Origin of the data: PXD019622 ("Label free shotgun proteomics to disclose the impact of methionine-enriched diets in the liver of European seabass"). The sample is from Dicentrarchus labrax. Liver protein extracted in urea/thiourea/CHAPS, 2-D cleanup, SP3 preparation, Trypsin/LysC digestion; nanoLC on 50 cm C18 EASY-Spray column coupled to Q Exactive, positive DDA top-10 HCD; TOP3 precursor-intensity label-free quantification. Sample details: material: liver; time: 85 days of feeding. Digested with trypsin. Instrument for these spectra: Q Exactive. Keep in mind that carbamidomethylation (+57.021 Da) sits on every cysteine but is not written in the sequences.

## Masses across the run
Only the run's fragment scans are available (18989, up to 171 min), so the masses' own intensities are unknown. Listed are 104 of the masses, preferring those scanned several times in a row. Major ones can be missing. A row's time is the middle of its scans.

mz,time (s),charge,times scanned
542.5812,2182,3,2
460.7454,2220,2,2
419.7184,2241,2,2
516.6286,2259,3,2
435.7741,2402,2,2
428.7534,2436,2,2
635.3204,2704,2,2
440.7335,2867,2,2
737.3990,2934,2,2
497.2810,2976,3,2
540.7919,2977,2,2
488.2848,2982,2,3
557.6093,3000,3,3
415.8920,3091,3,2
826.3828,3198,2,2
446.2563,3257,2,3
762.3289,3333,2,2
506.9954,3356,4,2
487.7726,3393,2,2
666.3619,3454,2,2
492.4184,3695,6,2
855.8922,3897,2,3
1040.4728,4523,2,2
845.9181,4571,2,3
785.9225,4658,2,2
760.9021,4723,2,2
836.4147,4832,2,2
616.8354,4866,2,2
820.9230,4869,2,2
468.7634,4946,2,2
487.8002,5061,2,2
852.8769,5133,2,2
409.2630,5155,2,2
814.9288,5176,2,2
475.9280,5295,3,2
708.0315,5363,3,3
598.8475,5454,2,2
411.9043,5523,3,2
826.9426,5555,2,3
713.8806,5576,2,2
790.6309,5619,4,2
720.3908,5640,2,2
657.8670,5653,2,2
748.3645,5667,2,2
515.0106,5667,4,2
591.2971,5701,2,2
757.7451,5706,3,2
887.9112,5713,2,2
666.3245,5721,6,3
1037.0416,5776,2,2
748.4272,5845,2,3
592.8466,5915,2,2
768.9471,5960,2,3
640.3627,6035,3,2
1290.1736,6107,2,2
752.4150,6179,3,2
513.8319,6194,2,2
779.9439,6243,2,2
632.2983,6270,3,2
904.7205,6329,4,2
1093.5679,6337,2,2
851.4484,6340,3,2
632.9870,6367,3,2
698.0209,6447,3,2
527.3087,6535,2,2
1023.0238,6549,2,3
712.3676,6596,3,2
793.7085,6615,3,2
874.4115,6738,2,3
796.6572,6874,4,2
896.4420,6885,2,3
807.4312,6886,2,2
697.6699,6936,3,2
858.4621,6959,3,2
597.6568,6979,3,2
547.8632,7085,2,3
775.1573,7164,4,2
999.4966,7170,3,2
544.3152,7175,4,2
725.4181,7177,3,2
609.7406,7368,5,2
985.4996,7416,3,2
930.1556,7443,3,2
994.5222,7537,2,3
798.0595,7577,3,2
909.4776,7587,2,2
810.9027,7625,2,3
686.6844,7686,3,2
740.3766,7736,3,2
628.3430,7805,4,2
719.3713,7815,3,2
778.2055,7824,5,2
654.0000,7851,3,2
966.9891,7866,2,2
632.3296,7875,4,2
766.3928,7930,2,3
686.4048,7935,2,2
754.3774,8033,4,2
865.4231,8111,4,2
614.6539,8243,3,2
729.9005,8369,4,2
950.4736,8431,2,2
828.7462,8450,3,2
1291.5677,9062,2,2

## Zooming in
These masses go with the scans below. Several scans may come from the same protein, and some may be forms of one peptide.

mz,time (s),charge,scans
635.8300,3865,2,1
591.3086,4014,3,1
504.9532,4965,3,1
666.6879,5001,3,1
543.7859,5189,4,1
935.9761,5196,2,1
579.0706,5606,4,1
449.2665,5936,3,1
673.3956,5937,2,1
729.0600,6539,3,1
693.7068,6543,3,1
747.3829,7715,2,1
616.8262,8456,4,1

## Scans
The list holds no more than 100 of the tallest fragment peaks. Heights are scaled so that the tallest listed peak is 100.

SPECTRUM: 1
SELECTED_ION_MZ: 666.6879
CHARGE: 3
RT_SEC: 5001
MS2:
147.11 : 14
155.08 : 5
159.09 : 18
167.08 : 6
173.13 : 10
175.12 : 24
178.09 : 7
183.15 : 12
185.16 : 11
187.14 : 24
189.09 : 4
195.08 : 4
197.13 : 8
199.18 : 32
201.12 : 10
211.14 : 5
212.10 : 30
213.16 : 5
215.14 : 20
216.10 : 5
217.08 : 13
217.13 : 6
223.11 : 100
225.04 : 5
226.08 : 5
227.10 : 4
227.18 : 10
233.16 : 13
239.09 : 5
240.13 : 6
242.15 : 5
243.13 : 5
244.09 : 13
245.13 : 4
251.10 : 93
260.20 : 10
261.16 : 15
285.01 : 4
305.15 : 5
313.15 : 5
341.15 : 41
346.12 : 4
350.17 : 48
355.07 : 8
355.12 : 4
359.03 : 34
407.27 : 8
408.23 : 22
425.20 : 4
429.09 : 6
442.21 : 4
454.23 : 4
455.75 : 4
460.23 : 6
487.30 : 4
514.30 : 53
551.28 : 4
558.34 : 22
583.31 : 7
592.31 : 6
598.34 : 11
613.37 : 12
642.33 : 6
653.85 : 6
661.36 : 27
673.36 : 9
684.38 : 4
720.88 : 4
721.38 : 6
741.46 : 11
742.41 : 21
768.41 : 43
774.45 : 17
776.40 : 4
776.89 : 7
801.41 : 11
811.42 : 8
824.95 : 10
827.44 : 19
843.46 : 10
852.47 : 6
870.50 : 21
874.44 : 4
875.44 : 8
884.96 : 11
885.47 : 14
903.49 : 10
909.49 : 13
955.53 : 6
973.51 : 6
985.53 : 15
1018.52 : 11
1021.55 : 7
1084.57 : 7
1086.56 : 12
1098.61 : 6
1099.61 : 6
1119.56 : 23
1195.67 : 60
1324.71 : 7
Call: SYVLPNEPIDEKVPLER
Estimated probability: 0.99
Not ruled out: n/a
Protein: Endonuclease (endog, A0A8P4KCW4)
Annotation: {"223.11": "a2+", "251.10": "b2+", "1195.67": "y10+", "514.30": "y4+", "350.17": "b3+", "768.41": "y13++", "341.15": "int PNE", "175.12": "y1+", "870.50": "y7+", "985.53": "y8+", "613.37": "y5+", "741.46": "y6+", "598.34": "y10++", "824.95": "y14++", "583.31": "int PIDEK", "1324.71": "y11+", "1099.61": "y9+ isotope", "653.85": "y11-H2O++", "1098.61": "y9+", "454.23": "int LPNE", "551.28": "int PNEPI"}

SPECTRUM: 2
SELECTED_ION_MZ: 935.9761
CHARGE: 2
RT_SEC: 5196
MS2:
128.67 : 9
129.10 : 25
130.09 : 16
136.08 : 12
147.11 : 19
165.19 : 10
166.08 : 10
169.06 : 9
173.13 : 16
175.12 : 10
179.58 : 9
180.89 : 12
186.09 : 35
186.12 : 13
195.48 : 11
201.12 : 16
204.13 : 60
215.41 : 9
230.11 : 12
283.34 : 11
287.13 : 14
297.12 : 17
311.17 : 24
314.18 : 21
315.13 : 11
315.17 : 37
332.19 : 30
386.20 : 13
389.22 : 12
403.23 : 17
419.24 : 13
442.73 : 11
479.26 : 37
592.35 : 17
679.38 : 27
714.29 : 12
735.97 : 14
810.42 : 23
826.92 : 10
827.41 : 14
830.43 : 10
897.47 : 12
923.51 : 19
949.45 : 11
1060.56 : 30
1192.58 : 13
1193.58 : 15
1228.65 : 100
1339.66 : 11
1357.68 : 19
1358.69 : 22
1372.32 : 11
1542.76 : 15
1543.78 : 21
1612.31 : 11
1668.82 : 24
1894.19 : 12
Call: VTQGQEPAHLMSLFQGK
Estimated probability: 0.99
Not ruled out: n/a
Protein: Macrophage-capping protein (A0A8C4EQR8)
Annotation: {"1228.65": "y11+", "204.13": "y2+", "315.17": "y3-NH3+", "479.26": "y4+", "186.09": "int QG", "332.19": "y3+", "1060.56": "y9+", "679.38": "y6+", "129.10": "y1-H2O+", "311.17": "b3-H2O+", "810.42": "y7+", "1358.69": "y12+ isotope", "314.18": "y3-H2O+", "1543.78": "y14+ isotope", "923.51": "y8+", "1357.68": "y12+", "147.11": "y1+", "297.12": "int GQE-H2O", "592.35": "y5+", "173.13": "a2+", "130.09": "y1-NH3+", "201.12": "b2+", "1193.58": "b11+ isotope", "1542.76": "y14+", "287.13": "int TQG", "827.41": "y15-NH3++", "419.24": "int PAHL", "1192.58": "b11+", "386.20": "b4+", "186.12": "y2-H2O+", "389.22": "int LFQ", "230.11": "int TQ", "315.13": "int GQE"}

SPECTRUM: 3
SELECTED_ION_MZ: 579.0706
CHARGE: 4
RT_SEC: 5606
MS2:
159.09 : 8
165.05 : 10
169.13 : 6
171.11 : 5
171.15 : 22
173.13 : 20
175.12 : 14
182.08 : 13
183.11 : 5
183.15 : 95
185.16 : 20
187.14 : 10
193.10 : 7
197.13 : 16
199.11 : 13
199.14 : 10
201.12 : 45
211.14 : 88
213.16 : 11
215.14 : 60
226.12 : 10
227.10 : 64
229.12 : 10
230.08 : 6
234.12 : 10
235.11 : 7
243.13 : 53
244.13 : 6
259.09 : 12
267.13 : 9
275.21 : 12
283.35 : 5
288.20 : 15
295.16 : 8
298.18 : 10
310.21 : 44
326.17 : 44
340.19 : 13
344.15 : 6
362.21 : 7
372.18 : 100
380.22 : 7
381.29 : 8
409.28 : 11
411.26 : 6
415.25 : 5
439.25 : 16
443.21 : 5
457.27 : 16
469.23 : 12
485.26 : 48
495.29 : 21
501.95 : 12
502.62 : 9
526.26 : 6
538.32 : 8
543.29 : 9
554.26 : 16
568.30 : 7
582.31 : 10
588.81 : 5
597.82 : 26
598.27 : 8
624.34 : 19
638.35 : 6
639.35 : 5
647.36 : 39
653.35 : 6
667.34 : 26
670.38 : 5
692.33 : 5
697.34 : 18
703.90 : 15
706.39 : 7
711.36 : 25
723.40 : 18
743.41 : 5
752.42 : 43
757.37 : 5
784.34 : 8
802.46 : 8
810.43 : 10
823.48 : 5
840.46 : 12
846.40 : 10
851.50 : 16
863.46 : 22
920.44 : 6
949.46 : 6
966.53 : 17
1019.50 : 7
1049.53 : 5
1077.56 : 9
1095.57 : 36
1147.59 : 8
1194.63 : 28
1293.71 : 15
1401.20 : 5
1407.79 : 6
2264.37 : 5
Call: IEEIPEVPLVVEDKVEGYKK
Estimated probability: 0.99
Not ruled out: n/a
Protein: Ribosomal protein L4 (rpl4, A0A8C4DWV1)
Annotation: {"372.18": "b3+", "215.14": "a2+", "243.13": "b2+", "485.26": "b4+", "310.21": "int VPL", "326.17": "int PEV", "752.42": "y13++", "647.36": "y11++", "1095.57": "y9+", "1194.63": "y10+", "597.82": "y10++", "711.36": "b6+", "495.29": "y4+", "624.34": "y5+", "723.40": "y6+", "966.53": "y8+", "851.50": "y7+", "457.27": "a4+", "439.25": "int IPEV", "1293.71": "y11+", "703.90": "y12++", "340.19": "int EIP", "469.23": "int EEIP", "501.95": "y13+++", "275.21": "y2+", "409.28": "int VPLV", "810.43": "b7+", "582.31": "b5+", "1077.56": "y9-H2O+", "538.32": "int PLVVE", "362.21": "y6++", "344.15": "int VED", "653.35": "int PLVVED", "638.35": "y11-H2O++", "443.21": "int VVED", "588.81": "y10-H2O++"}

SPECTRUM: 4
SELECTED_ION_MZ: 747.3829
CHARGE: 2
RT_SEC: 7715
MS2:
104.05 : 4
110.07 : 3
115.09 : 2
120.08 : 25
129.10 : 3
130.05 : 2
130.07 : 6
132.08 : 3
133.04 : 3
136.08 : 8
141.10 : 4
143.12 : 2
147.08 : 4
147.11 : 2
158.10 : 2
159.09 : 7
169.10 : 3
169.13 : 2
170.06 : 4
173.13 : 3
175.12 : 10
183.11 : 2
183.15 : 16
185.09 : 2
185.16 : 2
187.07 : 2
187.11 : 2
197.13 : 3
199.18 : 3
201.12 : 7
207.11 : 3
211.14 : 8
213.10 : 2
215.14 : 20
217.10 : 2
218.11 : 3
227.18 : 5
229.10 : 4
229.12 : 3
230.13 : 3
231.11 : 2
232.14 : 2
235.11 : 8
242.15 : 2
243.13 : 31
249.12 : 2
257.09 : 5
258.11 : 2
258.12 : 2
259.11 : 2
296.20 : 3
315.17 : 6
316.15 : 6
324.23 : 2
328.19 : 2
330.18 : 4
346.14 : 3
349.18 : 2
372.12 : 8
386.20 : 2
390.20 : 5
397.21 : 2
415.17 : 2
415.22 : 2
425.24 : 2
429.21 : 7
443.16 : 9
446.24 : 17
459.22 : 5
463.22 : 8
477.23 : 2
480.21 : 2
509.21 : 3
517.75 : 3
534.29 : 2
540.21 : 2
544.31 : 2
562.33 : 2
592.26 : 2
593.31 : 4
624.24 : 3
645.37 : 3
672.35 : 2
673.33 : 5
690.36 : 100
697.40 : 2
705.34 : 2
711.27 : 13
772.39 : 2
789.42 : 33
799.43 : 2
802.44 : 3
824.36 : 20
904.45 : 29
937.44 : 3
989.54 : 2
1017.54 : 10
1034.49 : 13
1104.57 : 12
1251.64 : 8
Call: LEFSLDVPFPSSR
Estimated probability: 0.99
Not ruled out: n/a
Protein: L antigen family member 3 (LOC127370862, A0A8P4KQI1)
Annotation: {"690.36": "y6+", "789.42": "y7+", "243.13": "b2+", "904.45": "y8+", "120.08": "imm. F", "215.14": "a2+", "446.24": "y4+", "1104.57": "y10+", "175.12": "y1+", "1017.54": "y9+", "463.22": "int FSLD", "1251.64": "y11+", "235.11": "int FS", "201.12": "int SL", "429.21": "y4-NH3+", "316.15": "int SLD", "459.22": "b4-H2O+", "390.20": "b3+", "673.33": "y6-NH3+", "593.31": "y5+", "173.13": "int SL-CO", "207.11": "int FS-CO", "197.13": "int VP", "229.12": "int LD", "425.24": "int LDVP", "477.23": "b4+", "705.34": "b6+", "185.09": "int PS", "415.22": "int SLDV", "349.18": "y3+", "183.11": "int SL-H2O", "169.13": "int VP-CO", "217.10": "int FS-H2O", "328.19": "int LDV", "672.35": "y6-H2O+"}
Probably co-isolated: CLDAPILSDSSCR, 2+, precursor 747.34. Ions: y4+ 509.21, y5+ 624.24, y6+ 711.27, y7+ 824.36, y8+ 937.44, y9+ 1034.49

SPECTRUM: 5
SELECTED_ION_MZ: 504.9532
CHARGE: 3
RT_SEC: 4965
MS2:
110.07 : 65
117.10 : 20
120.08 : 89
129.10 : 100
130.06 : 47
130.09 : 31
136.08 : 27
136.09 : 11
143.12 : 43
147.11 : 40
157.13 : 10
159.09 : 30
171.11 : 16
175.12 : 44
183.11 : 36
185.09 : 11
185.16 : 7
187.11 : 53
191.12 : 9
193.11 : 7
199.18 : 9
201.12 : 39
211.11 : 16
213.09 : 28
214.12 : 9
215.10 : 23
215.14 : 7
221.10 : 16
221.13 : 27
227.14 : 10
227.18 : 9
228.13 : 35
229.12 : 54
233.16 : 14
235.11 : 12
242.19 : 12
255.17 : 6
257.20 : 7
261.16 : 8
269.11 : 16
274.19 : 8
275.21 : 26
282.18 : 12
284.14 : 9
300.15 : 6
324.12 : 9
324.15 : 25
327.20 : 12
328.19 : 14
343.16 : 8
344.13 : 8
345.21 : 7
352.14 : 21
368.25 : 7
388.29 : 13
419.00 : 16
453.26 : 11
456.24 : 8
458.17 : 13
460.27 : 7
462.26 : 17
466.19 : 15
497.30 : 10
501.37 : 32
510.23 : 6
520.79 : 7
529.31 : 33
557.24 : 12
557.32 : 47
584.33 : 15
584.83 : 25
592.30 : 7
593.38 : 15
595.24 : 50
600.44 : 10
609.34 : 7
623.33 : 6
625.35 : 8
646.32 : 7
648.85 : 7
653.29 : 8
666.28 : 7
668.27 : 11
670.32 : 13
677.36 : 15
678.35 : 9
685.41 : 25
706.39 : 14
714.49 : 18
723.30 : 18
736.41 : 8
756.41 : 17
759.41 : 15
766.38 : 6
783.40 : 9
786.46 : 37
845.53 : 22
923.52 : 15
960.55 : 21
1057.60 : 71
Call: LDVQPDMNVLLKK
Estimated probability: 0.99
Not ruled out: n/a
Protein: Serpin peptidase inhibitor, clade G (C1 inhibitor), member 1 (serping1, A0A8C4IUI1)
Annotation: {"129.10": "y1-H2O+", "1057.60": "y9+", "229.12": "b2+", "147.11": "y1+", "201.12": "a2+", "529.31": "y9++", "501.37": "y4+", "130.09": "y1-NH3+", "275.21": "y2+", "584.83": "y10-NH3++", "845.53": "y7+", "960.55": "y8+", "714.49": "y6+", "211.11": "b2-H2O+", "584.33": "y10-H2O++", "328.19": "b3+", "388.29": "y3+", "458.17": "int PDMN", "670.32": "int PDMNVL", "327.20": "int NVL", "557.24": "int PDMNV", "600.44": "y5+", "343.16": "int DVQ", "456.24": "b4+", "344.13": "int PDM", "257.20": "y2-H2O+", "520.79": "y9-NH3++"}

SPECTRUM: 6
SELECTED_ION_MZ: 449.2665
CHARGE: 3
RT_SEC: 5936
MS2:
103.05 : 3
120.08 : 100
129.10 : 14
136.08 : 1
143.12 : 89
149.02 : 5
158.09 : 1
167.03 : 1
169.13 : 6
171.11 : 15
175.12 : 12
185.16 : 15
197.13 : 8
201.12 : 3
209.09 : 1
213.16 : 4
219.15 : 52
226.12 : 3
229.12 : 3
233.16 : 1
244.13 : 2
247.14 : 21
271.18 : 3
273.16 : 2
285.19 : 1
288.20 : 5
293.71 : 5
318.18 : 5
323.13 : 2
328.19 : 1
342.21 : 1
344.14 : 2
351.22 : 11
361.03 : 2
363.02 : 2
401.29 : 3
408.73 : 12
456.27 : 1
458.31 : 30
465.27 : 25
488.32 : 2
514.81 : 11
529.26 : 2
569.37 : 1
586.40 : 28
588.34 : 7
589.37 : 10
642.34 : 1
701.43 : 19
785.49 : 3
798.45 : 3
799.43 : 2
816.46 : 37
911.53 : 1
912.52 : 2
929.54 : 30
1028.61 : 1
Call: GLFVIDDKGILR
Estimated probability: 0.99
Not ruled out: n/a
Protein: Peroxiredoxin-1 (A0A8C4GTT2)
Annotation: {"120.08": "imm. F", "143.12": "a2+", "219.15": "int FV-CO", "816.46": "y7+", "458.31": "y4+", "929.54": "y8+", "586.40": "y5+", "465.27": "y8++", "247.14": "int FV", "701.43": "y6+", "185.16": "int VI-CO", "171.11": "b2+", "408.73": "y7++", "175.12": "y1+", "351.22": "y6++", "514.81": "y9++", "588.34": "y10++", "288.20": "y2+", "318.18": "b3+", "293.71": "y5++", "213.16": "int VI", "229.12": "int ID", "401.29": "y3+", "201.12": "int ID-CO", "798.45": "y7-H2O+", "271.18": "y2-NH3+", "344.14": "int IDD", "799.43": "y7-NH3+", "244.13": "int DK", "912.52": "y8-NH3+", "285.19": "y5-NH3++", "328.19": "int VID", "569.37": "y5-NH3+", "342.21": "y6-H2O++", "456.27": "y8-H2O++", "911.53": "y8-H2O+", "158.09": "y1-NH3+", "1028.61": "y9+"}

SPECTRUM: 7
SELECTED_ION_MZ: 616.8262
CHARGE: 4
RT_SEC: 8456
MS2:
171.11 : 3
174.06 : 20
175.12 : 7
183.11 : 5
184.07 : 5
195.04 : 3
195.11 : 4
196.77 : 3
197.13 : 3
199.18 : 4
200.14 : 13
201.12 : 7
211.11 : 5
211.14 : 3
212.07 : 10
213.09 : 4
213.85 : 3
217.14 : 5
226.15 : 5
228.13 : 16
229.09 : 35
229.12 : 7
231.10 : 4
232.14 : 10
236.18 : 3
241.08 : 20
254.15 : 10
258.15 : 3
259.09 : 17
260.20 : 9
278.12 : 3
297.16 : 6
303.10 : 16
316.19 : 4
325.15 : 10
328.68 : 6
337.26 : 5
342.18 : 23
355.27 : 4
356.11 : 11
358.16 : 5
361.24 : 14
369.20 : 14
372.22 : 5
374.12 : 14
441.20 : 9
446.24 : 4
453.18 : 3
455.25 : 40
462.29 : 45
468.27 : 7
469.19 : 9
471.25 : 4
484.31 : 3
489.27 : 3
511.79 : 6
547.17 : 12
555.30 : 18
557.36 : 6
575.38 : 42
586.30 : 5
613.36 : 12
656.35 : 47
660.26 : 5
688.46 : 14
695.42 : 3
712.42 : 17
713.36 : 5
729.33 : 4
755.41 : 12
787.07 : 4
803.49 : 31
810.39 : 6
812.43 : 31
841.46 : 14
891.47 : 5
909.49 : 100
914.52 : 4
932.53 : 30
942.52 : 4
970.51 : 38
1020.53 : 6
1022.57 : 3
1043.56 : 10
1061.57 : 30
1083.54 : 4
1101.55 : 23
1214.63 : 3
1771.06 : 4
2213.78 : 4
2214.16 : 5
Call: KLIEEVEEMLNNLPGVTSVHGR
Estimated probability: 0.99
Not ruled out: n/a
Protein: 26S proteasome non-ATPase regulatory subunit 13 (psmd13, A0A8C4I254)
Annotation: {"909.49": "y9+", "656.35": "y6+", "455.25": "y9++", "970.51": "b8+", "229.09": "int NN", "812.43": "y8+", "1101.55": "b9+", "342.18": "int LNN", "241.08": "int EE-H2O", "555.30": "y5+", "712.42": "b6+", "259.09": "int EE", "228.13": "int LN", "369.20": "y3+", "841.46": "b7+", "200.14": "int LN-CO", "613.36": "b5+", "755.41": "y7+", "254.15": "int PGV", "232.14": "y2+", "468.27": "y4+", "175.12": "y1+", "229.12": "int EV", "201.12": "int VT", "328.68": "y6++", "511.79": "y10++", "183.11": "int VT-H2O", "337.26": "b3-H2O+", "358.16": "int EEV", "211.11": "int EV-H2O", "891.47": "y9-H2O+", "471.25": "int IEEV", "1083.54": "b9-H2O+", "231.10": "int EE-CO", "942.52": "a8+", "446.24": "y9-H2O++", "355.27": "b3+", "1214.63": "b10+", "211.14": "int LP", "484.31": "b4+", "1022.57": "y10+", "258.15": "int GVT"}

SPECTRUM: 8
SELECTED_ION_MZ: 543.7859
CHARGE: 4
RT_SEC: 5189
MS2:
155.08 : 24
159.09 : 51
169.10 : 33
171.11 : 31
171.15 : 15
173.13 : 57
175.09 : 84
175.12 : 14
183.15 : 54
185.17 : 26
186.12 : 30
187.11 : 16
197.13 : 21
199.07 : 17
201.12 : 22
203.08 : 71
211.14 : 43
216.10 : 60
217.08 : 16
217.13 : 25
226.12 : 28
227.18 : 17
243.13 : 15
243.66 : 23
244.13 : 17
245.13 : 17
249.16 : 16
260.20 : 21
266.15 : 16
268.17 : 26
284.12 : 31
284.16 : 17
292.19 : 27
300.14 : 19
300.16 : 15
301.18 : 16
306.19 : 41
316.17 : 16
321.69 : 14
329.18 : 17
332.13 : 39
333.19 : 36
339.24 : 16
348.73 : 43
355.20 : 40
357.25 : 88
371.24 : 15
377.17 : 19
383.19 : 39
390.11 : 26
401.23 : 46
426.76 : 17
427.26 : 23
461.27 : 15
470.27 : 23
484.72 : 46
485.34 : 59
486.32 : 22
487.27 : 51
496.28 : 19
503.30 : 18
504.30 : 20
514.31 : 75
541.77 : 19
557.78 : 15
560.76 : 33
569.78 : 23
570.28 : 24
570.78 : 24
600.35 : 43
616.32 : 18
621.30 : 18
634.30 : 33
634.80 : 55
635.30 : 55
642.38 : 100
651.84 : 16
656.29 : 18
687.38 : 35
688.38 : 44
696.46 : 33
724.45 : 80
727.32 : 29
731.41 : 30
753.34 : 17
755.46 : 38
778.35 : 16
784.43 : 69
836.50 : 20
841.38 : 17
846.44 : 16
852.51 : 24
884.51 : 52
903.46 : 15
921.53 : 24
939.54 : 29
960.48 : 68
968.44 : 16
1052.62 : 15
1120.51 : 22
Call: PFRIPLQSLCGGDMDKPIK
Estimated probability: 0.99
Not ruled out: n/a
Protein: Copine-3 (A0A8C4H1V0)
Annotation: {"357.25": "y3+", "724.45": "b6+", "514.31": "b4+", "960.48": "y9+", "485.34": "y4+", "401.23": "b3+", "306.19": "b5++", "696.46": "a6+", "560.76": "y10++", "731.41": "y6+", "939.54": "b8+", "390.11": "int CGGD", "217.13": "a2+", "921.53": "b8-H2O+", "852.51": "b7+", "470.27": "b8++", "486.32": "a4+", "1120.51": "y10+", "260.20": "y2+", "426.76": "b7++", "245.13": "b2+", "329.18": "int LQS", "846.44": "y7+", "339.24": "y3-H2O+", "461.27": "b8-H2O++", "903.46": "y8+", "1052.62": "b9+"}

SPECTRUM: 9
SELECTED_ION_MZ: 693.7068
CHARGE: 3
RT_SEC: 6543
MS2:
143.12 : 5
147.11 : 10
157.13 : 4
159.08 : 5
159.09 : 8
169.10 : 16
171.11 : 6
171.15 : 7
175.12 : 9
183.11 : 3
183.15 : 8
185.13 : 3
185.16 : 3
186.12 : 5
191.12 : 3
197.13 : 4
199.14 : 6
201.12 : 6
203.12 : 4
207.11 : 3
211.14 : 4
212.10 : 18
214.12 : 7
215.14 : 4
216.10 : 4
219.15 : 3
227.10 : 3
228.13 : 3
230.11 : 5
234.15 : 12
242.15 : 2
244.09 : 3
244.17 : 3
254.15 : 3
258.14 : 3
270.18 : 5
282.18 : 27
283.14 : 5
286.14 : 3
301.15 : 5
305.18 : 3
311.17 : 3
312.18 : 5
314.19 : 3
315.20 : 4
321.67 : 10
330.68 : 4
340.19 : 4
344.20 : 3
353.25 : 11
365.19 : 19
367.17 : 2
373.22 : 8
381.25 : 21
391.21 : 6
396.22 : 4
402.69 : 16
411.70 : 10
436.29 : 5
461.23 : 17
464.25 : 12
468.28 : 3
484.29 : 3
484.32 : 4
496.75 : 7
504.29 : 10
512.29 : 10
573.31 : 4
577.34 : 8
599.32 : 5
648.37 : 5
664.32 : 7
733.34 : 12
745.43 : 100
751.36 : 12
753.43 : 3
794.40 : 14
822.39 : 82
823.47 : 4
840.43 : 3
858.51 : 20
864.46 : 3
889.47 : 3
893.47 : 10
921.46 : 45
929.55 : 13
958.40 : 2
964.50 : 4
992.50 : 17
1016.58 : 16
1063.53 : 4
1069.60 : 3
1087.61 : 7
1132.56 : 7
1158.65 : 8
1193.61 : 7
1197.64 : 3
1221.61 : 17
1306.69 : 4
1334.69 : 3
Call: RYAICSAVAASAIPALVMSK
Estimated probability: 0.99
Not ruled out: n/a
Protein: Ribosomal protein L4 (rpl4, A0A8C4DWV1)
Annotation: {"745.43": "y7+", "822.39": "b7+", "921.46": "b8+", "282.18": "int AIP", "381.25": "int PALV", "858.51": "y8+", "365.19": "y3+", "212.10": "int AAS-H2O", "461.23": "b8++", "992.50": "b9+", "1221.61": "b12+", "402.69": "b7-H2O++", "1016.58": "y10+", "169.10": "int PA", "794.40": "a7+", "929.55": "y9+", "733.34": "b6-H2O+", "751.36": "b6+", "234.15": "y2+", "464.25": "y4+", "411.70": "b7++", "504.29": "b4+", "147.11": "y1+", "893.47": "a8+", "512.29": "int PALVM", "1158.65": "y12+", "373.22": "y7++", "577.34": "y5+", "183.15": "int IP-CO", "496.75": "b9++", "1087.61": "y11+", "664.32": "b5+", "1193.61": "a12+", "1132.56": "b11-H2O+", "171.11": "int AV", "391.21": "b3+", "301.15": "int AASA", "599.32": "int PALVMS", "159.08": "int SA", "648.37": "y6+", "230.11": "int AAS", "143.12": "int AV-CO", "211.14": "int IP", "1306.69": "a13+", "1063.53": "b10+", "964.50": "a9+", "157.13": "int AI-CO", "1334.69": "b13+", "185.13": "int AI", "258.14": "int SAV", "344.20": "int LVM", "1069.60": "y11-H2O+", "242.15": "int AVA", "367.17": "b6-H2O++"}

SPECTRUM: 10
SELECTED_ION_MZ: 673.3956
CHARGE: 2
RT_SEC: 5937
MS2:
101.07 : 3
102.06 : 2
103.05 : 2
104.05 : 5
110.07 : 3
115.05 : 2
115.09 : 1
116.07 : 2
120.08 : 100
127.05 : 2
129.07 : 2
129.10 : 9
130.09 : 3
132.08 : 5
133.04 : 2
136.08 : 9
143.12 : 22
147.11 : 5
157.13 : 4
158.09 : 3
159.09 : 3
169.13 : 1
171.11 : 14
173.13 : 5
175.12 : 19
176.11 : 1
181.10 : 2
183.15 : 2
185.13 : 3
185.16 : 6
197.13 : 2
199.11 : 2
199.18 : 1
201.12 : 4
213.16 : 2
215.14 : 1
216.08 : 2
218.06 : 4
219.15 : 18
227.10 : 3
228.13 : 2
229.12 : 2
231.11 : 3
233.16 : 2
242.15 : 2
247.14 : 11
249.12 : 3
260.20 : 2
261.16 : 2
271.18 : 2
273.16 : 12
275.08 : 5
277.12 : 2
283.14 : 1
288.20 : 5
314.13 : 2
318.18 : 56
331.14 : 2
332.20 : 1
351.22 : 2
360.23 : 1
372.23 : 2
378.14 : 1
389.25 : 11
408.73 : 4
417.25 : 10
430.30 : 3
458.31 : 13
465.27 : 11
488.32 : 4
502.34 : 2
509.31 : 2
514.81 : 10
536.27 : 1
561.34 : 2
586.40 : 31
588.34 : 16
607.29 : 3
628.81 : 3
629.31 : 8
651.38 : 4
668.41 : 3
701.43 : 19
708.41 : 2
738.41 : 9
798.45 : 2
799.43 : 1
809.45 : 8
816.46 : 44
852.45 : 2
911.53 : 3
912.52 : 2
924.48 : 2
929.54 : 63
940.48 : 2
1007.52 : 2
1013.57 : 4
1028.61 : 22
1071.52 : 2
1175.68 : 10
Same neutral mass as scan 6, at another charge and at about the same time. Recurring here: that scan's y6++, y7+, y7++, y8+, y8++, y9+, y9++ and y10++.
Call: GLFVIDDKGILR
Estimated probability: 0.99
Not ruled out: n/a
Protein: Peroxiredoxin-1 (A0A8C4GTT2)
Annotation: {"120.08": "imm. F", "929.54": "y8+", "318.18": "b3+", "816.46": "y7+", "586.40": "y5+", "143.12": "a2+", "1028.61": "y9+", "701.43": "y6+", "175.12": "y1+", "219.15": "int FV-CO", "588.34": "y10++", "171.11": "b2+", "458.31": "y4+", "389.25": "a4+", "247.14": "int FV", "465.27": "y8++", "1175.68": "y10+", "417.25": "b4+", "514.81": "y9++", "185.16": "int VI-CO", "288.20": "y2+", "201.12": "int ID-CO", "408.73": "y7++", "158.09": "y1-NH3+", "911.53": "y8-H2O+", "229.12": "int ID", "261.16": "int LF", "213.16": "int VI", "351.22": "y6++", "233.16": "int LF-CO", "912.52": "y8-NH3+", "271.18": "y2-NH3+", "798.45": "y7-H2O+", "360.23": "int LFV", "799.43": "y7-NH3+"}

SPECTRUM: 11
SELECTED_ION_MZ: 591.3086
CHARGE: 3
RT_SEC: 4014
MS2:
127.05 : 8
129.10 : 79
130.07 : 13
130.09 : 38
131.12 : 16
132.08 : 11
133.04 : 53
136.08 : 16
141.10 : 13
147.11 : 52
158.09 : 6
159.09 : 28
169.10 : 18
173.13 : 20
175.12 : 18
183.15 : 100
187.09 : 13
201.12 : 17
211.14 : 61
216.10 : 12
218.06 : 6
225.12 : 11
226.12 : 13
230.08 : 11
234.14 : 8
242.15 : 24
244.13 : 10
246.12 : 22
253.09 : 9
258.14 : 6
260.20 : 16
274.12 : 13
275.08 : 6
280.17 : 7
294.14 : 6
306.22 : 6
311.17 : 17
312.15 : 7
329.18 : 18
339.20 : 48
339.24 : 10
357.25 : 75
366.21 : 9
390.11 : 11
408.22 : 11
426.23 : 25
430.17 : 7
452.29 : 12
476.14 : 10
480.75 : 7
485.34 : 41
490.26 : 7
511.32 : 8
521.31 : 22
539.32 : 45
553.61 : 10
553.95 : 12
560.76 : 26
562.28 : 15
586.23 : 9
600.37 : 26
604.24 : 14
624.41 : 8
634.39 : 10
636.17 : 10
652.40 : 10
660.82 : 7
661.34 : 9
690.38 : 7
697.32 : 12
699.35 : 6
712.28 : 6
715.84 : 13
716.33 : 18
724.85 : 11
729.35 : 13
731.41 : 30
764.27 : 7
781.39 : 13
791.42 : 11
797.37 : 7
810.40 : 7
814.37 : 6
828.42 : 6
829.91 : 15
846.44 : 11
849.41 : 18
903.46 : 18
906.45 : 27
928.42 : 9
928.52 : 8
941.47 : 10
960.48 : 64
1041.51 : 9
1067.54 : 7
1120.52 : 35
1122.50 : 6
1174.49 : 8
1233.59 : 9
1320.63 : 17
Compared with scan 8, the neutral mass is about 400.21 Da lighter. Recurring here: scan 8's y3+, y4+, y6+, y7+, y8+, y9+, y10+ and y10++. Shifted by that mass: that scan's b7+ to 452.29 (b4+ here), b8+ to 539.32 (b5+ here), b9+ to 652.40 (b6+ here).
Call: IPLQSLCGGDMDKPIK
Estimated probability: 0.99
Not ruled out: n/a
Protein: Copine-3 (A0A8C4H1V0)
Annotation: {"183.15": "a2+", "129.10": "y1-H2O+", "357.25": "y3+", "960.48": "y9+", "211.14": "b2+", "133.04": "imm. C(cam)", "147.11": "y1+", "339.20": "int PLQ", "539.32": "b5+", "485.34": "y4+", "130.09": "y1-NH3+", "1120.52": "y10+", "731.41": "y6+", "560.76": "y10++", "600.37": "y5+", "426.23": "int PLQS", "242.15": "int LQ", "521.31": "b5-H2O+", "173.13": "int SL-CO", "329.18": "int LQS", "716.33": "y13-NH3++", "903.46": "y8+", "1320.63": "y12+", "311.17": "int LQS-H2O", "201.12": "int SL", "260.20": "y2+", "829.91": "y15++", "715.84": "y13-H2O++", "781.39": "y14++", "452.29": "b4+", "216.10": "int QS", "553.95": "y15+++ isotope", "230.08": "int GGD", "390.11": "int CGGD", "846.44": "y7+", "724.85": "y13++", "634.39": "b6-H2O+", "244.13": "int DK", "652.40": "b6+", "553.61": "y15+++", "339.24": "y3-H2O+", "1041.51": "b10+", "1233.59": "y11+", "366.21": "y6++", "511.32": "a5+", "624.41": "a6+", "660.82": "y12++", "480.75": "y9++", "218.06": "int CG", "828.42": "y7-H2O+", "306.22": "b3-H2O+", "275.08": "int CGG", "699.35": "int PLQSLC"}

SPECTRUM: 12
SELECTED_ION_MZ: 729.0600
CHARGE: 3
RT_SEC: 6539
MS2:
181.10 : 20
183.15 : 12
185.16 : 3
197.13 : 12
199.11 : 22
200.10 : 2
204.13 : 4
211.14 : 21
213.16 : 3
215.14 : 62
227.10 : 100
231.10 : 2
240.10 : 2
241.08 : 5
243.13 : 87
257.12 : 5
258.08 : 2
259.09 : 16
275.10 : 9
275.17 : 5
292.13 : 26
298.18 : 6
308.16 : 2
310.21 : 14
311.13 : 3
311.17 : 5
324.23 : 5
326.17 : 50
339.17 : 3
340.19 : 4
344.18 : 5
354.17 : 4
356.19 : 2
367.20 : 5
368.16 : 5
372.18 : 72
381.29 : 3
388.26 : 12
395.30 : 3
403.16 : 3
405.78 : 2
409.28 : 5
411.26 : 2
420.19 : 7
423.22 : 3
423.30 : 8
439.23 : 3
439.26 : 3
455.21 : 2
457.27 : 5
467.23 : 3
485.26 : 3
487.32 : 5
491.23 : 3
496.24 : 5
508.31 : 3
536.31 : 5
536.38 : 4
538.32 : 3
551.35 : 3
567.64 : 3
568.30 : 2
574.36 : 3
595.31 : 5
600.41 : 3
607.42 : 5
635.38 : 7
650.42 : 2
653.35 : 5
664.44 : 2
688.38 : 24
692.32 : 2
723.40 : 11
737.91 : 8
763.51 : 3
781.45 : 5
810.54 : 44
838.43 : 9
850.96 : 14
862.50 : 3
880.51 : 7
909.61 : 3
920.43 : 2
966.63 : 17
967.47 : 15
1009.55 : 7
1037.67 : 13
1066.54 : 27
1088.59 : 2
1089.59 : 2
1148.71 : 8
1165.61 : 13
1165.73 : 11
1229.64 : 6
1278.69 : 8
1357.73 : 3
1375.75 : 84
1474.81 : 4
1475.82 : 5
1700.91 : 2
Compared with scan 3, this peptide measures about 128.10 Da lighter. The peaks in common include scan 3's b2+, b3+ and b4+. Shifted by that mass: scan 3's y4+ to 367.20 (y3+ here), y5+ to 496.24 (y4+ here), y6+ to 595.31 (y5+ here), y7+ to 723.40 (y6+ here), y8+ to 838.43 (y7+ here).
Call: IEEIPEVPLVVEDKVEGYK
Estimated probability: 0.99
Not ruled out: n/a
Protein: Ribosomal protein L4 (rpl4, A0A8C4DWV1)
Annotation: {"227.10": "int PE", "243.13": "b2+", "1375.75": "y12+", "372.18": "b3+", "215.14": "a2+", "326.17": "int PEV", "1066.54": "y9+", "688.38": "y12++", "199.11": "int PE-CO", "211.14": "int IP", "259.09": "int EE", "967.47": "y8+", "310.21": "int VPL", "850.96": "y15++", "1165.61": "y10+", "183.15": "int IP-CO", "197.13": "int VP", "723.40": "y6+", "838.43": "y7+", "1278.69": "y11+", "737.91": "y13++", "635.38": "int PEVPLV", "457.27": "a4+", "367.20": "y3+", "536.31": "int PEVPL", "409.28": "int VPLV", "496.24": "y4+", "1475.82": "y13+ isotope", "653.35": "int PLVVED", "595.31": "y5+", "241.08": "int EE-H2O", "344.18": "a3+", "354.17": "b3-H2O+", "1474.81": "y13+", "340.19": "int EIP", "439.26": "int IPEV", "1357.73": "y12-H2O+", "485.26": "b4+", "538.32": "int PLVVE", "213.16": "int LV", "185.16": "int LV-CO", "423.22": "int PEVP", "1700.91": "y15+", "308.16": "int PEV-H2O", "231.10": "int EE-CO"}
Probably co-isolated: YQQAGVPLLVLAGK, 2+, precursor 728.93. Ions: y2+ 204.13, y3+ 275.17, b2+ 292.13, y4+ 388.26, b3+ 420.19, y5+ 487.32, b4+ 491.23, y6+ 600.41, y8+ 810.54, y9+ 909.61, y10+ 966.63, y11+ 1037.67, y12+ 1165.73

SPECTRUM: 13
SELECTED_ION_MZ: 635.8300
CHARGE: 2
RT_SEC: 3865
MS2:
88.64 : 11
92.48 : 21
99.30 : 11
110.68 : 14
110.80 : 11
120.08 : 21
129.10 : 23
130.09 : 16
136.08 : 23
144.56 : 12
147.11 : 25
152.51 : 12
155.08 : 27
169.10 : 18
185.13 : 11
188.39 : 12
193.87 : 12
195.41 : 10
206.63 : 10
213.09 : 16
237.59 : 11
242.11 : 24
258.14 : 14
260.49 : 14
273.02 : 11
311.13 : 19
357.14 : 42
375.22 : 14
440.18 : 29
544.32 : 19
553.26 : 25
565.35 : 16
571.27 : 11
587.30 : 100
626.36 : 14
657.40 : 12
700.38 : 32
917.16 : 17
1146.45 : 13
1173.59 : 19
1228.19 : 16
Call: PGSDTIIPDVEK
Estimated probability: 0.99
Not ruled out: n/a
Protein: Peroxiredoxin-1 (A0A8C4GTT2)
Annotation: {"587.30": "y5+", "357.14": "b4+", "700.38": "y6+", "440.18": "b5-H2O+", "155.08": "b2+", "553.26": "b6-H2O+", "147.11": "y1+", "242.11": "b3+", "129.10": "y1-H2O+", "1173.59": "y11+", "130.09": "y1-NH3+", "213.09": "int PD", "258.14": "y2-H2O+", "375.22": "y3+", "571.27": "b6+"}

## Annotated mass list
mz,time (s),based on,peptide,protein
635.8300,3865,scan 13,PGSDTIIPDVEK,Peroxiredoxin-1 (A0A8C4GTT2)
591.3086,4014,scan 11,IPLQSLCGGDMDKPIK,Copine-3 (A0A8C4H1V0)
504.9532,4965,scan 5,LDVQPDMNVLLKK,serping1
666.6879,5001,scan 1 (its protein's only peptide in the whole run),SYVLPNEPIDEKVPLER,endog (rests on one peptide)
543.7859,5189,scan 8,PFRIPLQSLCGGDMDKPIK,Copine-3 (A0A8C4H1V0)
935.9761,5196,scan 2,VTQGQEPAHLMSLFQGK,Macrophage-capping protein (A0A8C4EQR8)
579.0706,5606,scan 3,IEEIPEVPLVVEDKVEGYKK,rpl4
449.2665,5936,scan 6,GLFVIDDKGILR,Peroxiredoxin-1 (A0A8C4GTT2)
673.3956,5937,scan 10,GLFVIDDKGILR,Peroxiredoxin-1 (A0A8C4GTT2)
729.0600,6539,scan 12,IEEIPEVPLVVEDKVEGYK,rpl4
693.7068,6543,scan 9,RYAICSAVAASAIPALVMSK,rpl4
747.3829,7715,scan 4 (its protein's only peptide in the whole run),LEFSLDVPFPSSR,L antigen family member 3 (A0A8P4KQI1) (rests on one peptide)
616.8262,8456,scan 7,KLIEEVEEMLNNLPGVTSVHGR,psmd13

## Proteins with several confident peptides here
- Scans 3, 9 and 12: 3 peptides of Ribosomal protein L4 (rpl4, A0A8C4DWV1). These scans cover residues 111-130 and 134-153 of its 389 residues.
- Scans 6, 10 and 13: 2 peptides of Peroxiredoxin-1 (A0A8C4GTT2). These scans cover residues 130-141 and 180-191 of its 199 residues.
- Scans 8 and 11: 2 peptides of Copine-3 (A0A8C4H1V0). These scans cover residues 217-235 of its 566 residues.